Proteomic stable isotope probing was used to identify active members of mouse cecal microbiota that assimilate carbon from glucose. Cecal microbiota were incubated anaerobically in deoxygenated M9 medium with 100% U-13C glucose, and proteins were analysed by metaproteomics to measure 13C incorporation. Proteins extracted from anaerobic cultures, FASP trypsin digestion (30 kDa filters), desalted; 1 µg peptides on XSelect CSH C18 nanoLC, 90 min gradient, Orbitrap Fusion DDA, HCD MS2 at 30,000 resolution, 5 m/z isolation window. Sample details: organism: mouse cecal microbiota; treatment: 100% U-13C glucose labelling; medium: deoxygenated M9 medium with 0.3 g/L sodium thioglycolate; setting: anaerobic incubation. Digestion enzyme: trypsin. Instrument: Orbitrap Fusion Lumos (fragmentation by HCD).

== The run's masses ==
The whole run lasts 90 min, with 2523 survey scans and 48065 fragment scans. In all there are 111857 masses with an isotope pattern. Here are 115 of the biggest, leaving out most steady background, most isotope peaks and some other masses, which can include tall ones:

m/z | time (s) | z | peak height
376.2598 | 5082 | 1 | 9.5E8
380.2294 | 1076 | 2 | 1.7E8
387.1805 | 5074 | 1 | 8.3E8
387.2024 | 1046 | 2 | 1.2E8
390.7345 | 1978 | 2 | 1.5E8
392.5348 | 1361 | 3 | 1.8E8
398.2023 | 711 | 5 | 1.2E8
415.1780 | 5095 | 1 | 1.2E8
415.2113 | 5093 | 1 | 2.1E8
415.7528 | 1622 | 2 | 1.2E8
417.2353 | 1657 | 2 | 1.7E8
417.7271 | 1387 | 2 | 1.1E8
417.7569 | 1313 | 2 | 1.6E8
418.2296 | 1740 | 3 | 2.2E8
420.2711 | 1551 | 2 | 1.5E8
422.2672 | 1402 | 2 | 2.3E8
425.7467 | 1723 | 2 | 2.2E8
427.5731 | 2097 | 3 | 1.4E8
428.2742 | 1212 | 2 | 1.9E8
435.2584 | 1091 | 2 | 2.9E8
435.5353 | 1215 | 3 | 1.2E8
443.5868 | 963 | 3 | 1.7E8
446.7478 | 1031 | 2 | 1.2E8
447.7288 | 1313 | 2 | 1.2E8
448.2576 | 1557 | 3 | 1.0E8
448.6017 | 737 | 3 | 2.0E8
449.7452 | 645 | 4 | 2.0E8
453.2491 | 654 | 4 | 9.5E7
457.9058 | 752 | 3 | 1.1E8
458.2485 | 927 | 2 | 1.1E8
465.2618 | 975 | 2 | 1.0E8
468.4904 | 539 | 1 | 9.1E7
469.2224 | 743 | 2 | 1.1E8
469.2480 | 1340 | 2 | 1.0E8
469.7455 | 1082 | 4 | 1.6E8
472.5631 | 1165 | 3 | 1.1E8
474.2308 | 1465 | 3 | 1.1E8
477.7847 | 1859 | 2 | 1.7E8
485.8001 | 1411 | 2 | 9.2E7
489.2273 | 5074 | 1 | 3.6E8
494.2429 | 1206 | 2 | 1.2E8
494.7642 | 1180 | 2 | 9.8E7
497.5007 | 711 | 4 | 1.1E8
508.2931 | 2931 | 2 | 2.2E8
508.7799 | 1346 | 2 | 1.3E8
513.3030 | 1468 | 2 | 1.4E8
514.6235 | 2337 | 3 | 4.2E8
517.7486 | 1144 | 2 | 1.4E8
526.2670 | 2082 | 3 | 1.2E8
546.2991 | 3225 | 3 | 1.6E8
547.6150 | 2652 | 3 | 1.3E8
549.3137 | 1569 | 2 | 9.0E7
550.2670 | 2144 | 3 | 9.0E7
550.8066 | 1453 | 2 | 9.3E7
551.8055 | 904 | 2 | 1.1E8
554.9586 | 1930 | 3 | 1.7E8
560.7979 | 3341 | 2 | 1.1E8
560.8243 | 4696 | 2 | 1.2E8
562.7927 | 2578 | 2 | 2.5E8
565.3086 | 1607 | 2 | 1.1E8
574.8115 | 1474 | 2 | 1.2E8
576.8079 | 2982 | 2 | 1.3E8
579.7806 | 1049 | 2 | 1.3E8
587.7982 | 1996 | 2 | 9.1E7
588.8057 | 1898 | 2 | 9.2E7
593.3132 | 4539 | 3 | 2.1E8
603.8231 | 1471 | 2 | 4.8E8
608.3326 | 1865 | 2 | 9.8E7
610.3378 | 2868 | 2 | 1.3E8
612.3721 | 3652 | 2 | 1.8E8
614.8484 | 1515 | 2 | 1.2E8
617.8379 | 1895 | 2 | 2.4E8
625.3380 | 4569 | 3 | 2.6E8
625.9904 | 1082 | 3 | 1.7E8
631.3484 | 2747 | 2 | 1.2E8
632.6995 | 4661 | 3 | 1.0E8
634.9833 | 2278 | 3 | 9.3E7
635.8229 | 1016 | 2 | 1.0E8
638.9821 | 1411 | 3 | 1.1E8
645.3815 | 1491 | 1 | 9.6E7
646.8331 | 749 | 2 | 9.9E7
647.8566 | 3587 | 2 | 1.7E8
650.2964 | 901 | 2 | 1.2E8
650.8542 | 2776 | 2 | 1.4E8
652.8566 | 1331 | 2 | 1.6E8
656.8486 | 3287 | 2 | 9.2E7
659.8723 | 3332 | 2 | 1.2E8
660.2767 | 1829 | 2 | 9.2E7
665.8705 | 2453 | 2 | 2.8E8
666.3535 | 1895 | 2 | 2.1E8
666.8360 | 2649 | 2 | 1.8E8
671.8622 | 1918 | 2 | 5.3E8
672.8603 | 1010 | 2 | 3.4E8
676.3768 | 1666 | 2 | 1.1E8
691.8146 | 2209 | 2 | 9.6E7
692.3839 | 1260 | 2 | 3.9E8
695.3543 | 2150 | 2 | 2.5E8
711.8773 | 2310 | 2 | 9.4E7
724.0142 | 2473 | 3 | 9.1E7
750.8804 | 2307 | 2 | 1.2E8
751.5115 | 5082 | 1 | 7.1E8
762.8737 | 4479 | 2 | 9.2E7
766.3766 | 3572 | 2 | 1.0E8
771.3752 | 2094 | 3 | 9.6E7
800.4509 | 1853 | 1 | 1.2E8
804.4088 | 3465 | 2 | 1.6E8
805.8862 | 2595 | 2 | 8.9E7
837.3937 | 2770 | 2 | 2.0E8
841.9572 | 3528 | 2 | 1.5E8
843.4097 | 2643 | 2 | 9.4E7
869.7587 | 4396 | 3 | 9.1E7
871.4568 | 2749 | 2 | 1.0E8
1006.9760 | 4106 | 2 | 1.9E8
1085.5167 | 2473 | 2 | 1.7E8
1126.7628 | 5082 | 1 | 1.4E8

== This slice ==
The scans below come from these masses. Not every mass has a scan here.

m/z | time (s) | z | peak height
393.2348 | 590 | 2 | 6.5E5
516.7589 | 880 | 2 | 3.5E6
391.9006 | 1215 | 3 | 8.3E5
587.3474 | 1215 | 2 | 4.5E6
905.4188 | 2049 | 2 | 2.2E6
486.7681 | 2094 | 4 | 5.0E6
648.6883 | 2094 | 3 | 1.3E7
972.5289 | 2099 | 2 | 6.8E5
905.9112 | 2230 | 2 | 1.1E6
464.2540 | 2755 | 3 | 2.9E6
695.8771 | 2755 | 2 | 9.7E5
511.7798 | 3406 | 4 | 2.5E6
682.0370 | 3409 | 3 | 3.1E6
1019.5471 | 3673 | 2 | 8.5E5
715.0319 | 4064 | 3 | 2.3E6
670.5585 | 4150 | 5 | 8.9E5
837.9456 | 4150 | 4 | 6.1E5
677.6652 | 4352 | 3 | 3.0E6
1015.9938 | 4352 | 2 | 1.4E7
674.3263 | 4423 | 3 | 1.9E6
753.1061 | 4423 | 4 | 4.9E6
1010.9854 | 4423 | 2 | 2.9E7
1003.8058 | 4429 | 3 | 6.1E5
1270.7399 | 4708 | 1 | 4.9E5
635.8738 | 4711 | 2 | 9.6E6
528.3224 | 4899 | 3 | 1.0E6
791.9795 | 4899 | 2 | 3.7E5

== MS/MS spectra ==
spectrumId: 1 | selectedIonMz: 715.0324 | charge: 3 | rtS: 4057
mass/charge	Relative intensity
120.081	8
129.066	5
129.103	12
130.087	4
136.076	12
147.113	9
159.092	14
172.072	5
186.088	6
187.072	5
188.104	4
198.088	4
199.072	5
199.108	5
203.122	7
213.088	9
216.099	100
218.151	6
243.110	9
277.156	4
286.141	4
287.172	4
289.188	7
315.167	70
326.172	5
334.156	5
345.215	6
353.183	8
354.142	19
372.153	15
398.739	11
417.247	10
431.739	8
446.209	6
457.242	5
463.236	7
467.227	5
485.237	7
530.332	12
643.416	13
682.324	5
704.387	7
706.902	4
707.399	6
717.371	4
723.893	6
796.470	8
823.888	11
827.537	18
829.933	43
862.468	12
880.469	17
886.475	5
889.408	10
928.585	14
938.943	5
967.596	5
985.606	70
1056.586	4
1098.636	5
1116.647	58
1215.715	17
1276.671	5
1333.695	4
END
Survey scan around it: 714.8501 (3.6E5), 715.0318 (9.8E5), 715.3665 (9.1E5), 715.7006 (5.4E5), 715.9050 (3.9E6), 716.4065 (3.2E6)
Putative peptide: EGGQIPDLGPDALPHWELAK
P(correct): 0.90
Peaks accounted for: y1+ at 147.11, y2+ at 218.15, y7+ at 880.47, y11+ at 1276.67, y12+ at 1333.70, y13++ at 723.89, y15++ at 829.93, y16++ at 886.48, b2+ at 187.07, b4+ at 372.15, b5+ at 485.24, y1-H2O+ at 129.10, y1-NH3+ at 130.09, y5-NH3++ at 315.17, b4-H2O+ at 354.14, b5-H2O+ at 467.23, a3+ at 216.10, a5+ at 457.24, GQ internal at 186.09, PD internal at 213.09, GGQ internal at 243.11, DLG internal at 286.14, IPD internal at 326.17, imm. W at 159.09
Apparently also in the isolation window: TNVMGTLALLQAAK (2+), giving y3+ at 289.19, y4+ at 417.25, b4+ at 446.21, y5+ at 530.33, y6+ at 643.42, y8+ at 827.54, y9+ at 928.59, y10+ at 985.61, y11+ at 1116.65, y12+ at 1215.72

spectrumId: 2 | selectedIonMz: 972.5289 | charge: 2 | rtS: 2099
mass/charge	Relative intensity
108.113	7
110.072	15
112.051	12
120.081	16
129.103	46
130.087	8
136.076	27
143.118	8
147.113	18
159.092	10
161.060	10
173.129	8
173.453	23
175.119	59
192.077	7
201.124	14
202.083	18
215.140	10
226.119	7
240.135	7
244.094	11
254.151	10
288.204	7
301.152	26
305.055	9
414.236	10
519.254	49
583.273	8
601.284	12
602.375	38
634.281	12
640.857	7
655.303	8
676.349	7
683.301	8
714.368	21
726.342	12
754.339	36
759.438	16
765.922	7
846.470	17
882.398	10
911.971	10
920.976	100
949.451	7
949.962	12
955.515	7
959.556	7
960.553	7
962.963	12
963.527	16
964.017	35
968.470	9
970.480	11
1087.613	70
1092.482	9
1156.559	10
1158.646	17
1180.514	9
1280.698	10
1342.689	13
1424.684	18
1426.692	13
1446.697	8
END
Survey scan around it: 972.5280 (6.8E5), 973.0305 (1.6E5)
Putative peptide: SNVIVKENETLDSALRR
P(correct): 0.90
Peaks accounted for: y1+ at 175.12, y5+ at 602.38, y13++ at 765.92, b2+ at 202.08, b3+ at 301.15, b4+ at 414.24, b12+ at 1342.69, prec-H2O++ at 963.53, prec-NH3++ at 964.02

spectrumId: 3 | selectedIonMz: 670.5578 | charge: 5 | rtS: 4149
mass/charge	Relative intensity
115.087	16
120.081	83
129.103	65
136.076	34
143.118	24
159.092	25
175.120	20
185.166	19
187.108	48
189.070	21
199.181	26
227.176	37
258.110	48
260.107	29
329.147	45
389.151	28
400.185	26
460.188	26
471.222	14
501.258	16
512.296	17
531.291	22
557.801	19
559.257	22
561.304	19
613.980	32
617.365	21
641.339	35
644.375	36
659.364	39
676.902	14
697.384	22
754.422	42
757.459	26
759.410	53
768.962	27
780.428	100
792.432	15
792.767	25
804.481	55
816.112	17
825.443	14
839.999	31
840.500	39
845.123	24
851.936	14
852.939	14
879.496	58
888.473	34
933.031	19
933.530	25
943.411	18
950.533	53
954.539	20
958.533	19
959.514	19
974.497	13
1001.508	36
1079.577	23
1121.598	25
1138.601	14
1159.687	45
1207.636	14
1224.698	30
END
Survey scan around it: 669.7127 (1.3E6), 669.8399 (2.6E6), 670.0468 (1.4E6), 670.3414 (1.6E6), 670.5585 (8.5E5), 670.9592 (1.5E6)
Putative peptide: QKLPSDFSAVWSVKPVDFPVYDAQGNVVKK
P(correct): 0.90
Peaks accounted for: y9+ at 958.53, y10+ at 1121.60, y10++ at 561.30, y12++ at 659.36, y16++ at 888.47, y19+++ at 697.38, y20++ at 1138.60, y20+++ at 759.41, y21+++ at 792.43, y22+++ at 816.11, y23+++ at 845.12, b9+ at 974.50, y1-H2O+ at 129.10, imm. F at 120.08, imm. Y at 136.08, imm. W at 159.09, y21+++ M+1 at 792.77
Apparently also in the isolation window: MGAEAVYDLLTR (2+), giving y1+ at 175.12, b2+ at 189.07, b3+ at 260.11, b4+ at 389.15, b5+ at 460.19, b6+ at 559.26, y5+ at 617.37, y6+ at 780.43, y7+ at 879.50, y8+ at 950.53, y9+ at 1079.58, y11+ at 1207.64

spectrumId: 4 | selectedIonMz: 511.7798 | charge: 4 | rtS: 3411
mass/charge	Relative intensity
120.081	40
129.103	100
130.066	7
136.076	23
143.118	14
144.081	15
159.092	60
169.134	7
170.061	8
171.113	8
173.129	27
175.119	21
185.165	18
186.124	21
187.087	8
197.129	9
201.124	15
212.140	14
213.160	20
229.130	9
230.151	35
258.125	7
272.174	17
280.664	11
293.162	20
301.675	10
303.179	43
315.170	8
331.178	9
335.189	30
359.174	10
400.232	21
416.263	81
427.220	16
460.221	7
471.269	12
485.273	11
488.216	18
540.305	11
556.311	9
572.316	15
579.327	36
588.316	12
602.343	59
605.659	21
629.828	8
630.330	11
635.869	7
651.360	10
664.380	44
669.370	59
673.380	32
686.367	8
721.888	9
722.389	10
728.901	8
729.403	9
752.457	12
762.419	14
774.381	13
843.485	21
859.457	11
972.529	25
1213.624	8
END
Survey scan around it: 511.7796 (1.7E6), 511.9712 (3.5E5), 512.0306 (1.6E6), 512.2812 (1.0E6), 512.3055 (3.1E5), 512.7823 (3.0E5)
Putative peptide: TKPGGFEGIGKEGLAWLQR
P(correct): 0.99
Peaks accounted for: y1+ at 175.12, y2+ at 303.18, y3+ at 416.26, y4+ at 602.34, y4++ at 301.68, y5+ at 673.38, y7+ at 843.49, y8+ at 972.53, y10++ at 579.33, y11++ at 635.87, y12++ at 664.38, y13++ at 728.90, y16++ at 859.46, y17+++ at 605.66, b2+ at 230.15, b6+ at 588.32, b8+ at 774.38, b13++ at 629.83, b14++ at 686.37, b15++ at 721.89, y4-NH3++ at 293.16, b2-H2O+ at 212.14, GI-CO internal at 143.12, GI internal at 171.11, GK internal at 186.12, AW internal at 258.13, PGGF internal at 359.17, PGGFE internal at 488.22, imm. F at 120.08, imm. W at 159.09, b13++ M+1 at 630.33, b15++ M+1 at 722.39, y13++ M+1 at 729.40

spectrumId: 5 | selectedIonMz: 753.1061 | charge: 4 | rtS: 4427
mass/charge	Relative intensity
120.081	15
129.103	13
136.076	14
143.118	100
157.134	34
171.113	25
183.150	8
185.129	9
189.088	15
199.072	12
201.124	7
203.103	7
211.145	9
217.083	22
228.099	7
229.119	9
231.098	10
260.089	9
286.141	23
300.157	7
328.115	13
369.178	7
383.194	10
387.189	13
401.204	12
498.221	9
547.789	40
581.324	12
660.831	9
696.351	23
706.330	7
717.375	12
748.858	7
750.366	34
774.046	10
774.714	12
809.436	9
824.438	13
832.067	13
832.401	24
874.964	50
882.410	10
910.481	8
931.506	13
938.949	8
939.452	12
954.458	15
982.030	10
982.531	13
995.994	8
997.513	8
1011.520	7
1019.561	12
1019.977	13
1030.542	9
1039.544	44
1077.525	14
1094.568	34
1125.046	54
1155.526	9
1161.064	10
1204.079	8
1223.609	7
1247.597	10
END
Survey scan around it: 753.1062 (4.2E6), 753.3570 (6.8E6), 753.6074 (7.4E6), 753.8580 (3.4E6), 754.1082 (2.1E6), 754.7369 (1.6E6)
Putative peptide: GLDTESSAPLMFDKYMEPSTIDMFRK
P(correct): 0.99
Peaks accounted for: y4+ at 581.32, y5+ at 696.35, y6+ at 809.44, y7+ at 910.48, y8+ at 997.51, y9+ at 1094.57, y9++ at 547.79, y10+ at 1223.61, y15++ at 954.46, y16++ at 1019.98, y18++ at 1125.05, y18+++ at 750.37, y19+++ at 774.05, y20++ at 1204.08, y21++ at 1247.60, y21+++ at 832.07, b2+ at 171.11, b3+ at 286.14, b4+ at 387.19, y1-H2O+ at 129.10, b4-H2O+ at 369.18, b5-H2O+ at 498.22, a2+ at 143.12, prec-NH3++++ at 748.86, PL-CO internal at 183.15, ST internal at 189.09, DT-H2O internal at 199.07, LD-CO internal at 201.12, TE-CO internal at 203.10, PL internal at 211.15, DT internal at 217.08, LD internal at 229.12, TE internal at 231.10, imm. F at 120.08, imm. Y at 136.08, y21+++ M+1 at 832.40

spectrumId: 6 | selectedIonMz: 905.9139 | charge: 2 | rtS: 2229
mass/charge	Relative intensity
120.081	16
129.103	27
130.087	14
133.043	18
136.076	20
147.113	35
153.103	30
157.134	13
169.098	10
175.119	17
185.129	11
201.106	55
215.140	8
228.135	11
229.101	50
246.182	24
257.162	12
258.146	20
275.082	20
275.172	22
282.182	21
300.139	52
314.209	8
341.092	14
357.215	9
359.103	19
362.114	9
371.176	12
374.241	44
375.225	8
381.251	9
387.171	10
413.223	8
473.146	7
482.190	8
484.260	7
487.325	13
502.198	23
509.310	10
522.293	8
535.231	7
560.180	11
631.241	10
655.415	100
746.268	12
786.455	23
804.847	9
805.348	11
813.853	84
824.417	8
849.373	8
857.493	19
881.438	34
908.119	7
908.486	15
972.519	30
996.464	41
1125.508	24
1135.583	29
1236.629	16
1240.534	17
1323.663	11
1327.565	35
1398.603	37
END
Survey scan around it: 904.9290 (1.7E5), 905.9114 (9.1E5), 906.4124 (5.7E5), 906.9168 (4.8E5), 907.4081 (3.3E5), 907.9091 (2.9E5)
Putative peptide: IAPMASDEN[Deamidated]GSNTFEVK
P(correct): 0.99
Peaks accounted for: y1+ at 147.11, y2+ at 246.18, y3+ at 375.23, y4+ at 522.29, y7+ at 824.42, y8+ at 881.44, y9+ at 996.46, y10+ at 1125.51, y11+ at 1240.53, y12+ at 1327.57, y13+ at 1398.60, y15++ at 813.85, y16++ at 849.37, b2+ at 185.13, b3+ at 282.18, b4+ at 413.22, b5+ at 484.26, y1-H2O+ at 129.10, y1-NH3+ at 130.09, y3-H2O+ at 357.22, y15-H2O++ at 804.85, a2+ at 157.13, APM internal at 300.14, APMA internal at 371.18, PMAS internal at 387.17, PMASD internal at 502.20, PMASDE internal at 631.24, imm. F at 120.08, y15-H2O++ M+1 at 805.35

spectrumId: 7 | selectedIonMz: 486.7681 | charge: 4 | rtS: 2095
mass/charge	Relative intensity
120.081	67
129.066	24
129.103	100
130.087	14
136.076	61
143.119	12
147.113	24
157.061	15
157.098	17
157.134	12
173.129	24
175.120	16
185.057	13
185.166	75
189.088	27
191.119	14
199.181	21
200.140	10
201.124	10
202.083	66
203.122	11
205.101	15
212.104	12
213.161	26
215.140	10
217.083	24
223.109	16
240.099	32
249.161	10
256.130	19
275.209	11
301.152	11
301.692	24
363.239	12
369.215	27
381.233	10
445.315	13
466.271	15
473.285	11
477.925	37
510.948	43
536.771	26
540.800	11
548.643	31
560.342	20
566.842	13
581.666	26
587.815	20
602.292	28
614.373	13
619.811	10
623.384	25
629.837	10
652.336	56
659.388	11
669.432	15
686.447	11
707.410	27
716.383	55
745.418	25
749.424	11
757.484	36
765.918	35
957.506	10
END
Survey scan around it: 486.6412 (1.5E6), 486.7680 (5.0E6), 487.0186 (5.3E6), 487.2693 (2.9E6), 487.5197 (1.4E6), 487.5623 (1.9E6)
The same neutral mass as scan 2, in a different charge state and at about the same time. Recurring here: that scan's b2+, b3+, y1+ and y13++.
Putative peptide: SNVIVKENETLDSALRR
P(correct): 0.99
Peaks accounted for: y1+ at 175.12, y5++ at 301.69, y8++ at 466.27, y10++ at 587.82, y11++ at 652.34, y12++ at 716.38, y12+++ at 477.93, y13++ at 765.92, y13+++ at 510.95, y14+++ at 548.64, y15+++ at 581.67, b2+ at 202.08, b3+ at 301.15, b2-NH3+ at 185.06, b6-H2O+ at 623.38
Apparently also in the isolation window: EQMDSYFDGLKK (3+), giving y1+ at 147.11, y2+ at 275.21, y4+ at 445.32, y5+ at 560.34, y6+ at 707.41, y8+ at 957.51

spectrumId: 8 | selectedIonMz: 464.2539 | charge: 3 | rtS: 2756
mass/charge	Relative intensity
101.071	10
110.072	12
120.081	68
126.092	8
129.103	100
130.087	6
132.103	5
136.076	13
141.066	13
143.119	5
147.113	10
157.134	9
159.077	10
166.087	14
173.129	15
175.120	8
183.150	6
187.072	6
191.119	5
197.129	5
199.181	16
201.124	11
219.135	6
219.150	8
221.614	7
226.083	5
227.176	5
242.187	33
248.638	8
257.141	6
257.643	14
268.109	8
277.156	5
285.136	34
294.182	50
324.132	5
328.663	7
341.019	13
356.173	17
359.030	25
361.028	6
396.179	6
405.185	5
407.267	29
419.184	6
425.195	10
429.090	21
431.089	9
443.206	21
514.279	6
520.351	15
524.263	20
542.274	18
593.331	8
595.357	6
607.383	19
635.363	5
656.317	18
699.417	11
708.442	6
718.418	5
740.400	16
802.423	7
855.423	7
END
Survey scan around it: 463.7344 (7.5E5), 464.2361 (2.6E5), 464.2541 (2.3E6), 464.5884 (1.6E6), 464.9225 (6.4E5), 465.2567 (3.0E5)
Putative peptide: FHASVNQSILKF
P(correct): 0.99
Peaks accounted for: y1+ at 166.09, y2+ at 294.18, y3+ at 407.27, y4+ at 520.35, y5+ at 607.38, b2+ at 285.14, b3+ at 356.17, b4+ at 443.21, b5+ at 542.27, b6+ at 656.32, b6++ at 328.66, y2-NH3+ at 277.16, y6-NH3+ at 718.42, b4-H2O+ at 425.20, b5-H2O+ at 524.26, a2+ at 257.14, a5+ at 514.28, AS-H2O internal at 141.07, AS internal at 159.08, SI-CO internal at 173.13, IL-CO internal at 199.18, SI internal at 201.12, IL internal at 227.18, LK internal at 242.19, imm. Q at 101.07, imm. H at 110.07, imm. F at 120.08

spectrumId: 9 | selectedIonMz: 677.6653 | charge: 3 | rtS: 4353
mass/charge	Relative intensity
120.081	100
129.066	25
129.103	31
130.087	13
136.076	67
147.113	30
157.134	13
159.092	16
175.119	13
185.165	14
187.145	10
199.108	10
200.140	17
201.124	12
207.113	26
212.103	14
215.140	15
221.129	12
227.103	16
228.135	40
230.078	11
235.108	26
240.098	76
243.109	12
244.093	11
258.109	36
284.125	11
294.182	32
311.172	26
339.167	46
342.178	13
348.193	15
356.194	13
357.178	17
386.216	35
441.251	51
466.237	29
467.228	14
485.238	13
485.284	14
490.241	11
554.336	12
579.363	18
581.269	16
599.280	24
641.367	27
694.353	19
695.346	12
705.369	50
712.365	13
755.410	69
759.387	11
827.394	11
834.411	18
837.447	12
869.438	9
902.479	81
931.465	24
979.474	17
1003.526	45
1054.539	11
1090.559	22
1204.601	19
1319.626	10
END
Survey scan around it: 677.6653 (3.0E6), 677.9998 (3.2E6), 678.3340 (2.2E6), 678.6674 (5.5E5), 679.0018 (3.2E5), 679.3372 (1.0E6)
Putative peptide: EQVQNLDNSTFNSIFFK
P(correct): 0.99
Peaks accounted for: y1+ at 147.11, y2+ at 294.18, y3+ at 441.25, y3++ at 221.13, y4+ at 554.34, y5+ at 641.37, y6+ at 755.41, y7+ at 902.48, y8+ at 1003.53, y9+ at 1090.56, y10+ at 1204.60, y11+ at 1319.63, b2+ at 258.11, b3+ at 357.18, b4+ at 485.24, b5+ at 599.28, b6+ at 712.37, b7+ at 827.39, y1-H2O+ at 129.10, y1-NH3+ at 130.09, b2-H2O+ at 240.10, b3-H2O+ at 339.17, b4-H2O+ at 467.23, b5-H2O+ at 581.27, b6-H2O+ at 694.35, QV-CO internal at 200.14, SI internal at 201.12, QV internal at 228.14, DN internal at 230.08, QN internal at 243.11, VQN internal at 342.18, SIF internal at 348.19, QVQ internal at 356.19, imm. F at 120.08

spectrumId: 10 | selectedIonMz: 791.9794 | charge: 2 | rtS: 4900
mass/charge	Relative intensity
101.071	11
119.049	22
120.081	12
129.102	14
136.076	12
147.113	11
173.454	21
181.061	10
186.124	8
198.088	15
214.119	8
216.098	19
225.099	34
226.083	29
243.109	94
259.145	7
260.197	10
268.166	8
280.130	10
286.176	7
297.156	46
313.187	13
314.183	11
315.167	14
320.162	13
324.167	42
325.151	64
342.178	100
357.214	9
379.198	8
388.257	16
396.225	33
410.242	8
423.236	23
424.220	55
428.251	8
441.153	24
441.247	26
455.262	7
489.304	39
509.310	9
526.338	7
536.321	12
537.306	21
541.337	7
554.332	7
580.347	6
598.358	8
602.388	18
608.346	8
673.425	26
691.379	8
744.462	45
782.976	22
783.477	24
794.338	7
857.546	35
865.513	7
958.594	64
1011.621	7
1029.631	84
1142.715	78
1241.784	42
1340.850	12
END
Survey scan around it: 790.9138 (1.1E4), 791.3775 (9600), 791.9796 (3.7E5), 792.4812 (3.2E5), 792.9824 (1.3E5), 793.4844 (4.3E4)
Putative peptide: TNVVLAVINGLTQLK
P(correct): 0.98
Peaks accounted for: y1+ at 147.11, y2+ at 260.20, y3+ at 388.26, y4+ at 489.30, y5+ at 602.39, b2+ at 216.10, b3+ at 315.17, b6+ at 598.36, y1-H2O+ at 129.10, b2-H2O+ at 198.09, b3-H2O+ at 297.16, b4-H2O+ at 396.23, b5-H2O+ at 509.31, b6-H2O+ at 580.35, prec-H2O++ at 782.98, imm. Q at 101.07, prec-H2O++ M+1 at 783.48

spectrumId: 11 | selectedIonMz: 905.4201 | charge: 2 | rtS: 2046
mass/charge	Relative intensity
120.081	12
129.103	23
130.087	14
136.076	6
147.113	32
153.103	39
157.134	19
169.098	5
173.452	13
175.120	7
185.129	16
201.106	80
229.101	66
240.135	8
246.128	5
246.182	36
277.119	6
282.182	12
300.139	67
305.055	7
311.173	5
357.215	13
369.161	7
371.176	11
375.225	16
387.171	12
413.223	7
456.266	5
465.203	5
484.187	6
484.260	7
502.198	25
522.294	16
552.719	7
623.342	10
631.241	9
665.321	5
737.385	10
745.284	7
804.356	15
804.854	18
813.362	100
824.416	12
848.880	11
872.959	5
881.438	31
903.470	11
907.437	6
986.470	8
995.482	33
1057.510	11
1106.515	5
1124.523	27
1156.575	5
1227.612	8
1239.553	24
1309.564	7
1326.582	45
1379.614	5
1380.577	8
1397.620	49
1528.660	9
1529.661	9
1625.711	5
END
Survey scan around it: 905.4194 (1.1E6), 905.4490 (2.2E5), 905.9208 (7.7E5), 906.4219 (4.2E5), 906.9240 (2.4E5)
Against scan 6, the neutral mass is about 0.99 Da lighter. Shared peaks include scan 6's b4+, b5+, y1+, y2+, y3+, y4+, y7+ and y8+. Shifted by that mass: scan 6's y9+ to 995.48, y10+ to 1124.52, y11+ to 1239.55, y12+ to 1326.58, y13+ to 1397.62.
Putative peptide: IAPMASDENGSNTFEVK
P(correct): 0.99
Peaks accounted for: y1+ at 147.11, y2+ at 246.18, y3+ at 375.23, y4+ at 522.29, y5+ at 623.34, y6+ at 737.39, y7+ at 824.42, y8+ at 881.44, y9+ at 995.48, y10+ at 1124.52, y11+ at 1239.55, y12+ at 1326.58, y13+ at 1397.62, y14+ at 1528.66, y15+ at 1625.71, y15++ at 813.36, y16++ at 848.88, b2+ at 185.13, b3+ at 282.18, b4+ at 413.22, b5+ at 484.26, y1-H2O+ at 129.10, y1-NH3+ at 130.09, y3-H2O+ at 357.22, y10-H2O+ at 1106.52, y12-NH3+ at 1309.56, y13-H2O+ at 1379.61, y15-H2O++ at 804.36, y15-NH3++ at 804.85, a2+ at 157.13, a5+ at 456.27, AP internal at 169.10, PM-CO internal at 201.11, PM internal at 229.10, FE internal at 277.12, APM internal at 300.14, APMA internal at 371.18, PMAS internal at 387.17, PMASD internal at 502.20, PMASDE internal at 631.24, imm. F at 120.08, y14+ M+1 at 1529.66

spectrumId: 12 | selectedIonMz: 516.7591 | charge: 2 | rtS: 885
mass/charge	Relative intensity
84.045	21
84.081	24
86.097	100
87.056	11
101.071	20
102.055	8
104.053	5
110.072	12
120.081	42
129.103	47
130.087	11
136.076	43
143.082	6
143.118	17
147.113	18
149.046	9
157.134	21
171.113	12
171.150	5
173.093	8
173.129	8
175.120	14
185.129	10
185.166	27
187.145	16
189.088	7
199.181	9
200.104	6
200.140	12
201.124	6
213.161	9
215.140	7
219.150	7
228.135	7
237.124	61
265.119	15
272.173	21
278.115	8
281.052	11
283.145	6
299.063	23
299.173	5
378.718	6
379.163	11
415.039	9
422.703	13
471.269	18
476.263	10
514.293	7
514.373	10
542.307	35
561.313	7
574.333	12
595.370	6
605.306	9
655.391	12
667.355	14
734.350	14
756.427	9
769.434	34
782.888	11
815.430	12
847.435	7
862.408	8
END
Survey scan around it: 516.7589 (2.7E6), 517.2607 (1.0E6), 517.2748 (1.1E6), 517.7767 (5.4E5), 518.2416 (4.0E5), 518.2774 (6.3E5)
Putative peptide: VAQEEGFPR
P(correct): 0.99
Peaks accounted for: y1+ at 175.12, y2+ at 272.17, y4+ at 476.26, y5+ at 605.31, y6+ at 734.35, y7+ at 862.41, b2+ at 171.11, b3+ at 299.17, y7-H2O++ at 422.70, a2+ at 143.12, imm. E-H2O at 84.05, imm. Q at 101.07, imm. E at 102.06, imm. F at 120.08

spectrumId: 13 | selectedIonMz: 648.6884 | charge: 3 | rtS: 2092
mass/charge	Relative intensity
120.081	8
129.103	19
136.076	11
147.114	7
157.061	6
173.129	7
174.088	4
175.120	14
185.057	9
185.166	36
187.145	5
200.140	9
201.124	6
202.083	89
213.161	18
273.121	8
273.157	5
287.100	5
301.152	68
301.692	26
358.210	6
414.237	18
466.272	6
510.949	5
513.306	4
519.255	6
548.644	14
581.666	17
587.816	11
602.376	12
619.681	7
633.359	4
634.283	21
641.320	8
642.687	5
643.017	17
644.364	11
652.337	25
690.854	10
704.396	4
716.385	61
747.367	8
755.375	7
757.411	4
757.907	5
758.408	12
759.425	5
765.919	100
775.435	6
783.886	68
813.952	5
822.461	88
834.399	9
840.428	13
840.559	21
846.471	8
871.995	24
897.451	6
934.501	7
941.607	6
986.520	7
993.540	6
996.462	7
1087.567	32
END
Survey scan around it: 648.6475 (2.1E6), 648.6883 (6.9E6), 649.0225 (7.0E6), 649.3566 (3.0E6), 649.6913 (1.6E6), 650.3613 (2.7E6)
Same neutral mass as scan 7, at another charge and at about the same time. Recurring here: scan 7's y5++, y8++, y10++, y11++, y12++, y13++, y14+++ and y15+++.
Putative peptide: SNVIVKENETLDSALRR
P(correct): 0.99
Peaks accounted for: y1+ at 175.12, y5+ at 602.38, y5++ at 301.69, y8++ at 466.27, y10++ at 587.82, y11++ at 652.34, y12++ at 716.39, y13++ at 765.92, y14++ at 822.46, y14+++ at 548.64, y15++ at 872.00, y15+++ at 581.67, y16+++ at 619.68, b2+ at 202.08, b3+ at 301.15, b4+ at 414.24, b5+ at 513.31, y13-NH3++ at 757.41, y14-NH3++ at 813.95, b2-NH3+ at 185.06, a2+ at 174.09, a3+ at 273.16, prec-H2O+++ at 642.69, prec-NH3+++ at 643.02, VI-CO internal at 185.17, VI internal at 213.16, y13-NH3++ M+1 at 757.91

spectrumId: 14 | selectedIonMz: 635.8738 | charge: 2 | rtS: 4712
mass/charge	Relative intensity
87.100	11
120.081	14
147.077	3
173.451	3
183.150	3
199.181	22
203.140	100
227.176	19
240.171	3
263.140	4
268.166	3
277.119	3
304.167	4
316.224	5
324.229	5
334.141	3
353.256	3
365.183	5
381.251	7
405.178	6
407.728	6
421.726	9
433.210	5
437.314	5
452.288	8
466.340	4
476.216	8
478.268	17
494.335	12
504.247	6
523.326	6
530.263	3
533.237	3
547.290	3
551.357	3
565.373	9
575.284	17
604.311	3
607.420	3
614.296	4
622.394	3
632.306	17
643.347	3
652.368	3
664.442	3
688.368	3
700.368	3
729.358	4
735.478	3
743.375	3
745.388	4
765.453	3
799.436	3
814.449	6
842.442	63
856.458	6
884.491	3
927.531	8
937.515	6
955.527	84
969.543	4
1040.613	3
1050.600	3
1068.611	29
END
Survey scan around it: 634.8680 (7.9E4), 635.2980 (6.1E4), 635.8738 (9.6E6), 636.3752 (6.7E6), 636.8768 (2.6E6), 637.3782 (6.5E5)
Putative peptide: VGFEAAGPILIIA
P(correct): 0.99
Peaks accounted for: y2+ at 203.14, y3+ at 316.22, b3+ at 304.17, b4+ at 433.21, b5+ at 504.25, b6+ at 575.28, b7+ at 632.31, b8+ at 729.36, b9+ at 842.44, b10+ at 955.53, b11+ at 1068.61, b7-H2O+ at 614.30, b10-H2O+ at 937.52, b11-H2O+ at 1050.60, a6+ at 547.29, a7+ at 604.31, a9+ at 814.45, a10+ at 927.53, a11+ at 1040.61, IL-CO internal at 199.18, IL internal at 227.18, GPI internal at 268.17, FE internal at 277.12, PIL internal at 324.23, GFE internal at 334.14, GPIL internal at 381.25, GFEA internal at 405.18, PILI internal at 437.31, imm. F at 120.08

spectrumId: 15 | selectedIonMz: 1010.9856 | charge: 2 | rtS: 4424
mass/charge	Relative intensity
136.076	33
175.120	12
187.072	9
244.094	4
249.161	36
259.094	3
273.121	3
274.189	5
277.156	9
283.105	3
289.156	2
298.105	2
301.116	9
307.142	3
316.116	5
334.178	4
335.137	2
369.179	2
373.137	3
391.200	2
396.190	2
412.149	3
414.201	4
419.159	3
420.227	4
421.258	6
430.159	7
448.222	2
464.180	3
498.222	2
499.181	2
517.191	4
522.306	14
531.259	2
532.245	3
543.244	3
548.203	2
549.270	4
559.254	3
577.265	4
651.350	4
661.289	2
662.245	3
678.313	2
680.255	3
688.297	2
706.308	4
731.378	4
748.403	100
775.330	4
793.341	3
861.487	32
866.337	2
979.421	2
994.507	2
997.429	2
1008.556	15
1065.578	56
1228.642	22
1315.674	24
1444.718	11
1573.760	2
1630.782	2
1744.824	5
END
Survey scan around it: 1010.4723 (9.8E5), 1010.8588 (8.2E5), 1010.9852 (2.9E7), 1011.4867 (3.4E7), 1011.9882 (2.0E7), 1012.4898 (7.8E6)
Putative peptide: YLGGGEESYGFLPETFVR
P(correct): 0.99
Peaks accounted for: y1+ at 175.12, y2+ at 274.19, y3+ at 421.26, y4+ at 522.31, y5+ at 651.35, y6+ at 748.40, y7+ at 861.49, y8+ at 1008.56, y9+ at 1065.58, y10+ at 1228.64, y11+ at 1315.67, y12+ at 1444.72, y13+ at 1573.76, y14+ at 1630.78, y16+ at 1744.82, b2+ at 277.16, b3+ at 334.18, b4+ at 391.20, b5+ at 448.22, b6+ at 577.27, b7+ at 706.31, b8+ at 793.34, y6-NH3+ at 731.38, b6-H2O+ at 559.25, b7-H2O+ at 688.30, b8-H2O+ at 775.33, a2+ at 249.16, a5+ at 420.23, a6+ at 549.27, a7+ at 678.31, GE internal at 187.07, GGE internal at 244.09, EE internal at 259.09, GEE-H2O internal at 298.11, GGGE internal at 301.12, GEE internal at 316.12, GGEE internal at 373.14, imm. Y at 136.08

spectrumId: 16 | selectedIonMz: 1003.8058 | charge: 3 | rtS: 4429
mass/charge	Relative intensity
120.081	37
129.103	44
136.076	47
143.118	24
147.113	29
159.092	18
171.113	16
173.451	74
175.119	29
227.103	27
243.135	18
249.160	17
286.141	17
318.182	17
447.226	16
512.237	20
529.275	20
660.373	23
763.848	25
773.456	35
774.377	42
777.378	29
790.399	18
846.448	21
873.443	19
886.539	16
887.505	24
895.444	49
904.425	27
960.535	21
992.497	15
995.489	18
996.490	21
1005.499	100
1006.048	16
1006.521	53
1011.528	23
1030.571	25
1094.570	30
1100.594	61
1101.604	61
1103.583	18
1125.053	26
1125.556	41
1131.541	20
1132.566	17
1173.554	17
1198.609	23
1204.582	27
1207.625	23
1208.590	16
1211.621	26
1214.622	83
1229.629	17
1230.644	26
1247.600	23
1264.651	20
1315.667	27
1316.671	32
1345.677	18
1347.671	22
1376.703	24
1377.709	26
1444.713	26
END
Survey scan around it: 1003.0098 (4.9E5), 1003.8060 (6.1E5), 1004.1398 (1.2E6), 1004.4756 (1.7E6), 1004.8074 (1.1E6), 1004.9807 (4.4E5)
Same neutral mass as scan 5, at another charge and at about the same time. Shared peaks include scan 5's b2+, b3+, y9+, y18++ and y21++.
Putative peptide: GLDTESSAPLMFDKYMEPSTIDMFRK
P(correct): 0.60
Other possibilities: another sequence or form, 0.40
Peaks accounted for: y1+ at 147.11, y9+ at 1094.57, y18++ at 1125.05, y21++ at 1247.60, b2+ at 171.11, b3+ at 286.14, y1-H2O+ at 129.10, a2+ at 143.12, imm. F at 120.08, imm. Y at 136.08, y18++ M+1 at 1125.56
Apparently also in the isolation window: GFLEIETPMLVGSTPEGAR (2+), giving y1+ at 175.12, b3+ at 318.18, b4+ at 447.23, y5+ at 529.28, y8+ at 774.38, b7+ at 790.40, y9+ at 873.44, y12+ at 1214.62, b11+ at 1230.64, y13+ at 1315.67, y14+ at 1444.71

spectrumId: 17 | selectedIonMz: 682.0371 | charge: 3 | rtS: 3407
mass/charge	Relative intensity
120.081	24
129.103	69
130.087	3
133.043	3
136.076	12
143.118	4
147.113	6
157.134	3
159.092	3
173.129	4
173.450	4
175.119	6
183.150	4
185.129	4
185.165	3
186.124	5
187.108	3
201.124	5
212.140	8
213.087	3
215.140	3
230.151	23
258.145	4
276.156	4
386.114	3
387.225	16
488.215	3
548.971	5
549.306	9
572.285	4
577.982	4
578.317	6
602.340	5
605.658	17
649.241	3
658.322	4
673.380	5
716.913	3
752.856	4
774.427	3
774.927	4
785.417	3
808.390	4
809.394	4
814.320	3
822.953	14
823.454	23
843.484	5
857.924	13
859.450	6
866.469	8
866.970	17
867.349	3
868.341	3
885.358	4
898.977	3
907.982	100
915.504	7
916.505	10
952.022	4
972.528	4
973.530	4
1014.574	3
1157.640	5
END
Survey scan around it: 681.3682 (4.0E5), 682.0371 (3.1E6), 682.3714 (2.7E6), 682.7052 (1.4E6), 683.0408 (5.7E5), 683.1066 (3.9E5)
The same neutral mass as scan 4, at another charge and at about the same time. Shared peaks include that scan's b2+, y1+, y4+, y5+, y7+, y8+, y16++ and y17+++.
Putative peptide: TKPGGFEGIGKEGLAWLQR
P(correct): 0.90
Peaks accounted for: y1+ at 175.12, y4+ at 602.34, y5+ at 673.38, y7+ at 843.48, y8+ at 972.53, y10+ at 1157.64, y16++ at 859.45, y17++ at 907.98, y17+++ at 605.66, b2+ at 230.15, y17-H2O++ at 898.98, b2-H2O+ at 212.14, PGGFE internal at 488.22, imm. F at 120.08, imm. W at 159.09, y8+ M+1 at 973.53

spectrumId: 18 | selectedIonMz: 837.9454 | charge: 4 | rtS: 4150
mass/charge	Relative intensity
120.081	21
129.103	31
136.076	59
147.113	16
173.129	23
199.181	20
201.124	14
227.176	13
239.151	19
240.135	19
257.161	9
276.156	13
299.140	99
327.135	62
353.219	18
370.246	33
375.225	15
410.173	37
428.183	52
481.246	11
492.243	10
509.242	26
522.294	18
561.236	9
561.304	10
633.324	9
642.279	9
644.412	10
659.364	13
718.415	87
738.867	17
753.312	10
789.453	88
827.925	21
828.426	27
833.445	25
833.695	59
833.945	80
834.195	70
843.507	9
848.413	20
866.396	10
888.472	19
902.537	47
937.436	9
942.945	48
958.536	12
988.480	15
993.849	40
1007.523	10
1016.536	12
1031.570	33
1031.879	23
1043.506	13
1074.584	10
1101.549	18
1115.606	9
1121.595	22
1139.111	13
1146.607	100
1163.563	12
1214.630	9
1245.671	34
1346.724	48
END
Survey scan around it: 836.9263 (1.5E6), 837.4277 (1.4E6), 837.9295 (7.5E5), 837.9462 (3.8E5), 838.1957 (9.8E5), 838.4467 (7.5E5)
The same neutral mass as scan 3, in a different charge state and at about the same time. Shared peaks include scan 3's y9+, y10+, y10++, y12++ and y16++.
Putative peptide: QKLPSDFSAVWSVKPVDFPVYDAQGNVVKK
P(correct): 0.90
Peaks accounted for: y1+ at 147.11, y6+ at 644.41, y8+ at 843.51, y9+ at 958.54, y10+ at 1121.60, y10++ at 561.30, y12++ at 659.36, y16++ at 888.47, y27+++ at 993.85, b2+ at 257.16, b3+ at 370.25, b18++ at 1016.54, y1-H2O+ at 129.10, b2-H2O+ at 239.15, b2-NH3+ at 240.14, b2-H2O++ at 120.08, b3-NH3+ at 353.22, b18-H2O++ at 1007.52, prec-H2O++++ at 833.45, prec-NH3++++ at 833.70, imm. Y at 136.08, prec-NH3++++ M+1 at 833.95, prec-NH3++++ M+2 at 834.20
Apparently also in the isolation window: YYTVDELAPVFVEK (2+), giving y2+ at 276.16, b2+ at 327.14, y3+ at 375.23, b3+ at 428.18, y4+ at 522.29, b5+ at 642.28, y6+ at 718.42, y7+ at 789.45, y8+ at 902.54, y10+ at 1146.61, y11+ at 1245.67, y12+ at 1346.72

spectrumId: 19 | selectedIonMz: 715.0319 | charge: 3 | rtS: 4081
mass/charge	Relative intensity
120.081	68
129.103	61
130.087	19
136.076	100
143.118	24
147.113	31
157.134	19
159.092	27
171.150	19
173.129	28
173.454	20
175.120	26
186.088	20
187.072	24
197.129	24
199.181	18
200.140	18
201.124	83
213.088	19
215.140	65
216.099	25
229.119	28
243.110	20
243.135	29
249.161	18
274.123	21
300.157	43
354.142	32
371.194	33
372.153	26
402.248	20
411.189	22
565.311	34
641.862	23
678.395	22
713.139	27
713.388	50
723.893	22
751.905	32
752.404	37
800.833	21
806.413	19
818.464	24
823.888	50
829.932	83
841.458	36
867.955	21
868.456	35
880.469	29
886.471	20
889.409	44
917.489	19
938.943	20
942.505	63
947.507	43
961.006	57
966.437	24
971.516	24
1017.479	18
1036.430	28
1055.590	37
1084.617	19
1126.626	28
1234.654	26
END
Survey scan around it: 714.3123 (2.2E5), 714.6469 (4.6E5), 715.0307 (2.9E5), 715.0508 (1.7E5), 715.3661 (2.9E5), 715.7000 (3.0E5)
The same precursor as scan 1 and at about the same time. The peaks in common include that scan's b2+, b4+, y1+, y7+, y13++, y15++ and y16++.
Putative peptide: EGGQIPDLGPDALPHWELAK
P(correct): 0.90
Peaks accounted for: y1+ at 147.11, y7+ at 880.47, y13++ at 723.89, y15++ at 829.93, y16++ at 886.47, b2+ at 187.07, b4+ at 372.15, y1-H2O+ at 129.10, y1-NH3+ at 130.09, y2-H2O+ at 200.14, y2-NH3+ at 201.12, b4-H2O+ at 354.14, a3+ at 216.10, GGQ internal at 243.11, DAL internal at 300.16, imm. W at 159.09

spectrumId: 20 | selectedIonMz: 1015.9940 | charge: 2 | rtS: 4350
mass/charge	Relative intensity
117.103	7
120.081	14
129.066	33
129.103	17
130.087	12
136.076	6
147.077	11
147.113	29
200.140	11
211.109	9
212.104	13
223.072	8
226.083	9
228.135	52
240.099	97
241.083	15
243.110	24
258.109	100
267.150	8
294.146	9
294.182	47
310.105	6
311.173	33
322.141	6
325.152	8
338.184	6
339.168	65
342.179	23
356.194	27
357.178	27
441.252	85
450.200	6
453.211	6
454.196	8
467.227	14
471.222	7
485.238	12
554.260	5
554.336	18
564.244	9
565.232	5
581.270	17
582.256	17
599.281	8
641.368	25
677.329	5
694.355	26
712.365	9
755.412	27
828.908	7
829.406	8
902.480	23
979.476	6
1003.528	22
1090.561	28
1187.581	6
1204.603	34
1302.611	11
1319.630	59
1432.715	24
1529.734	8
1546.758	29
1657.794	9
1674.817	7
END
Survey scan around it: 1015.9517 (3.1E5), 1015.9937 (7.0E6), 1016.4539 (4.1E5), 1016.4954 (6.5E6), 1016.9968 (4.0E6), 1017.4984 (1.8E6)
The same neutral mass as scan 9, in a different charge state and at about the same time. Recurring here: scan 9's y4+, y5+, y6+, y7+, y8+, y9+, y10+ and y11+.
Putative peptide: EQVQNLDNSTFNSIFFK
P(correct): 0.99
Peaks accounted for: y1+ at 147.11, y2+ at 294.18, y3+ at 441.25, y4+ at 554.34, y5+ at 641.37, y6+ at 755.41, y7+ at 902.48, y8+ at 1003.53, y9+ at 1090.56, y10+ at 1204.60, y11+ at 1319.63, y12+ at 1432.72, y13+ at 1546.76, y14+ at 1674.82, b2+ at 258.11, b3+ at 357.18, b4+ at 485.24, b5+ at 599.28, b6+ at 712.37, y1-H2O+ at 129.10, y1-NH3+ at 130.09, y10-NH3+ at 1187.58, y11-NH3+ at 1302.61, y13-NH3+ at 1529.73, y14-NH3+ at 1657.79, y14-H2O++ at 828.91, y14-NH3++ at 829.41, b2-H2O+ at 240.10, b2-NH3+ at 241.08, b3-H2O+ at 339.17, b4-H2O+ at 467.23, b5-H2O+ at 581.27, b5-NH3+ at 582.26, b6-H2O+ at 694.36, QV-CO internal at 200.14, QV internal at 228.14, QN internal at 243.11, VQN internal at 342.18, QVQ internal at 356.19, NSTF internal at 450.20, QNLD internal at 471.22, imm. F at 120.08

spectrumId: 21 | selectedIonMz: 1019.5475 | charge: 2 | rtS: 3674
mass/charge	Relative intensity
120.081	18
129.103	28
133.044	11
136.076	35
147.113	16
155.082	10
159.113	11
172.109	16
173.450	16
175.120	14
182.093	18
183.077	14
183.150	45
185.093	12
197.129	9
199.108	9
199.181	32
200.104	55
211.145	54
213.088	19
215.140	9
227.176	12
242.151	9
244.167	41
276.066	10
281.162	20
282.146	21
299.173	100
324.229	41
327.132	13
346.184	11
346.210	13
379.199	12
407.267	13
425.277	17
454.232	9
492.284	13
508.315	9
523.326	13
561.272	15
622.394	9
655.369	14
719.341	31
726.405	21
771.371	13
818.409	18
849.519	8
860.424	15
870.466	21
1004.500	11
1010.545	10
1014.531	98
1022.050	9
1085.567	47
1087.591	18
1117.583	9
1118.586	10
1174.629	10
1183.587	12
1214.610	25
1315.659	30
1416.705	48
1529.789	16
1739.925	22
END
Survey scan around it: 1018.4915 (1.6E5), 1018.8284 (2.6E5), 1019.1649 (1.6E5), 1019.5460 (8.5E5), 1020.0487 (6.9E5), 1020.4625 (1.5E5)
Putative peptide: QAVPLLTTEAPVVGTGMEPK
P(correct): 0.99
Peaks accounted for: y1+ at 147.11, y2+ at 244.17, y5+ at 561.27, y7+ at 719.34, y8+ at 818.41, y10+ at 1014.53, y11+ at 1085.57, y12+ at 1214.61, y13+ at 1315.66, y14+ at 1416.71, y15+ at 1529.79, y17+ at 1739.93, y17++ at 870.47, b2+ at 200.10, b3+ at 299.17, b6+ at 622.39, y1-H2O+ at 129.10, b2-H2O+ at 182.09, b2-NH3+ at 183.08, b3-H2O+ at 281.16, b3-NH3+ at 282.15, b4-NH3+ at 379.20, b5-NH3+ at 492.28, a2+ at 172.11, prec-H2O++ at 1010.55, PL-CO internal at 183.15, VP internal at 197.13, LL-CO internal at 199.18, PL internal at 211.15, LT internal at 215.14, LL internal at 227.18, PLL internal at 324.23, PLLT internal at 425.28, PLLTTE internal at 655.37

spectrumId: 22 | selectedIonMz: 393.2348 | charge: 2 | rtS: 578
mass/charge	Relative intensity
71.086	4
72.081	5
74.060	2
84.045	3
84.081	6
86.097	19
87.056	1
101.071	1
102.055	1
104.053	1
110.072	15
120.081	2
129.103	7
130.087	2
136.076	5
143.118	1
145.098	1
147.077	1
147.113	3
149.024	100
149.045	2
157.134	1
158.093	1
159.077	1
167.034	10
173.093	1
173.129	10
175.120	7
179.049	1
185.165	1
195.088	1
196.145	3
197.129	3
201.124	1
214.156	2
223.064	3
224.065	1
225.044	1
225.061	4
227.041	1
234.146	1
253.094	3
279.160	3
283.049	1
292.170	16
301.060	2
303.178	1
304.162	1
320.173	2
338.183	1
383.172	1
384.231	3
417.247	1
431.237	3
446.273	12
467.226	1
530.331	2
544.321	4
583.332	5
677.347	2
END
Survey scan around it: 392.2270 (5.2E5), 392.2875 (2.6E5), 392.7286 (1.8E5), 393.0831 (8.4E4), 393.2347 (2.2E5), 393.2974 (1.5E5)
Putative peptide: KGGPGITR
P(correct): 0.25
Other possibilities: another sequence or form, 0.75
Peaks accounted for: y1+ at 175.12, y4+ at 446.27, y1-NH3+ at 158.09, prec-H2O++ at 384.23, imm. T at 74.06, imm. K-NH3 at 84.08, imm. L/I at 86.10

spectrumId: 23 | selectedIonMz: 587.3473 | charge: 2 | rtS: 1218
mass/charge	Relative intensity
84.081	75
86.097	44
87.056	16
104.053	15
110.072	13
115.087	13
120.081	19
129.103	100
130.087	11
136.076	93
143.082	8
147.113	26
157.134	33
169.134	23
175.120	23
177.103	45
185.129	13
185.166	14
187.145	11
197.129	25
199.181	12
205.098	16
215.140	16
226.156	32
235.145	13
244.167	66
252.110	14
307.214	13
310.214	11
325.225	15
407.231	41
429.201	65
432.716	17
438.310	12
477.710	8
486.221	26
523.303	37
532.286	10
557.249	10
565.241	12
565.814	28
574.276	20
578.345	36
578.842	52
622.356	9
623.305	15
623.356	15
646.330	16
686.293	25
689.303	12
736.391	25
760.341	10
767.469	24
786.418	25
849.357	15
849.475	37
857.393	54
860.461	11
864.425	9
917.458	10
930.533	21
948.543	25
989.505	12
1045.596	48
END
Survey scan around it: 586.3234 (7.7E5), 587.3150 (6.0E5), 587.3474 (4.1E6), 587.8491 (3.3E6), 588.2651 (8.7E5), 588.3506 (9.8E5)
Putative peptide: KPVILTDYPK
P(correct): 0.99
Peaks accounted for: y1+ at 147.11, y2+ at 244.17, y3+ at 407.23, y5+ at 623.31, y6+ at 736.39, y7+ at 849.48, y8+ at 948.54, y9+ at 1045.60, y9++ at 523.30, b2+ at 226.16, b3+ at 325.23, b4+ at 438.31, b7+ at 767.47, b8+ at 930.53, y1-H2O+ at 129.10, y1-NH3+ at 130.09, b3-H2O+ at 307.21, prec-H2O++ at 578.35, prec-NH3++ at 578.84, PV-CO internal at 169.13, LT-CO internal at 187.15, PV internal at 197.13, LT internal at 215.14, PVI internal at 310.21, imm. K-NH3 at 84.08, imm. L/I at 86.10, imm. Y at 136.08
Apparently also in the isolation window: GFNPADHFDR (2+), giving y1+ at 175.12, b2+ at 205.10, y4+ at 574.28, y5+ at 689.30, y6+ at 760.34, y7+ at 857.39

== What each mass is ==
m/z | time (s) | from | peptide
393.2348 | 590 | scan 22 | KGGPGITR (only a guess)
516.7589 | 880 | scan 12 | VAQEEGFPR
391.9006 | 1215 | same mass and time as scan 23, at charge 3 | KPVILTDYPK
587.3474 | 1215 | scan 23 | KPVILTDYPK
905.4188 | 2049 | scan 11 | IAPMASDENGSNTFEVK
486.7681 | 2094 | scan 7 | SNVIVKENETLDSALRR
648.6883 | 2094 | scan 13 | SNVIVKENETLDSALRR
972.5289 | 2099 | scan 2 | SNVIVKENETLDSALRR
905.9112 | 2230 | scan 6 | IAPMASDEN[Deamidated]GSNTFEVK
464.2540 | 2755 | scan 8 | FHASVNQSILKF
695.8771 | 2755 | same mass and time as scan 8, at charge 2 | FHASVNQSILKF
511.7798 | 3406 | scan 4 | TKPGGFEGIGKEGLAWLQR
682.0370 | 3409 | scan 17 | TKPGGFEGIGKEGLAWLQR
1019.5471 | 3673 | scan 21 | QAVPLLTTEAPVVGTGMEPK
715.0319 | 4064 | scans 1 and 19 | EGGQIPDLGPDALPHWELAK
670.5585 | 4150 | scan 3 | QKLPSDFSAVWSVKPVDFPVYDAQGNVVKK
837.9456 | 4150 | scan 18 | QKLPSDFSAVWSVKPVDFPVYDAQGNVVKK
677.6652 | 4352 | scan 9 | EQVQNLDNSTFNSIFFK
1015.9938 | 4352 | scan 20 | EQVQNLDNSTFNSIFFK
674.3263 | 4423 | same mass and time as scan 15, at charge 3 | YLGGGEESYGFLPETFVR
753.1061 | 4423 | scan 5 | GLDTESSAPLMFDKYMEPSTIDMFRK
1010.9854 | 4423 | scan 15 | YLGGGEESYGFLPETFVR
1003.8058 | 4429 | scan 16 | GLDTESSAPLMFDKYMEPSTIDMFRK (uncertain)
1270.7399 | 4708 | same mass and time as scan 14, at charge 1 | VGFEAAGPILIIA
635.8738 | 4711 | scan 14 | VGFEAAGPILIIA
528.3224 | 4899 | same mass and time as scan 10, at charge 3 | TNVVLAVINGLTQLK
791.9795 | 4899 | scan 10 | TNVVLAVINGLTQLK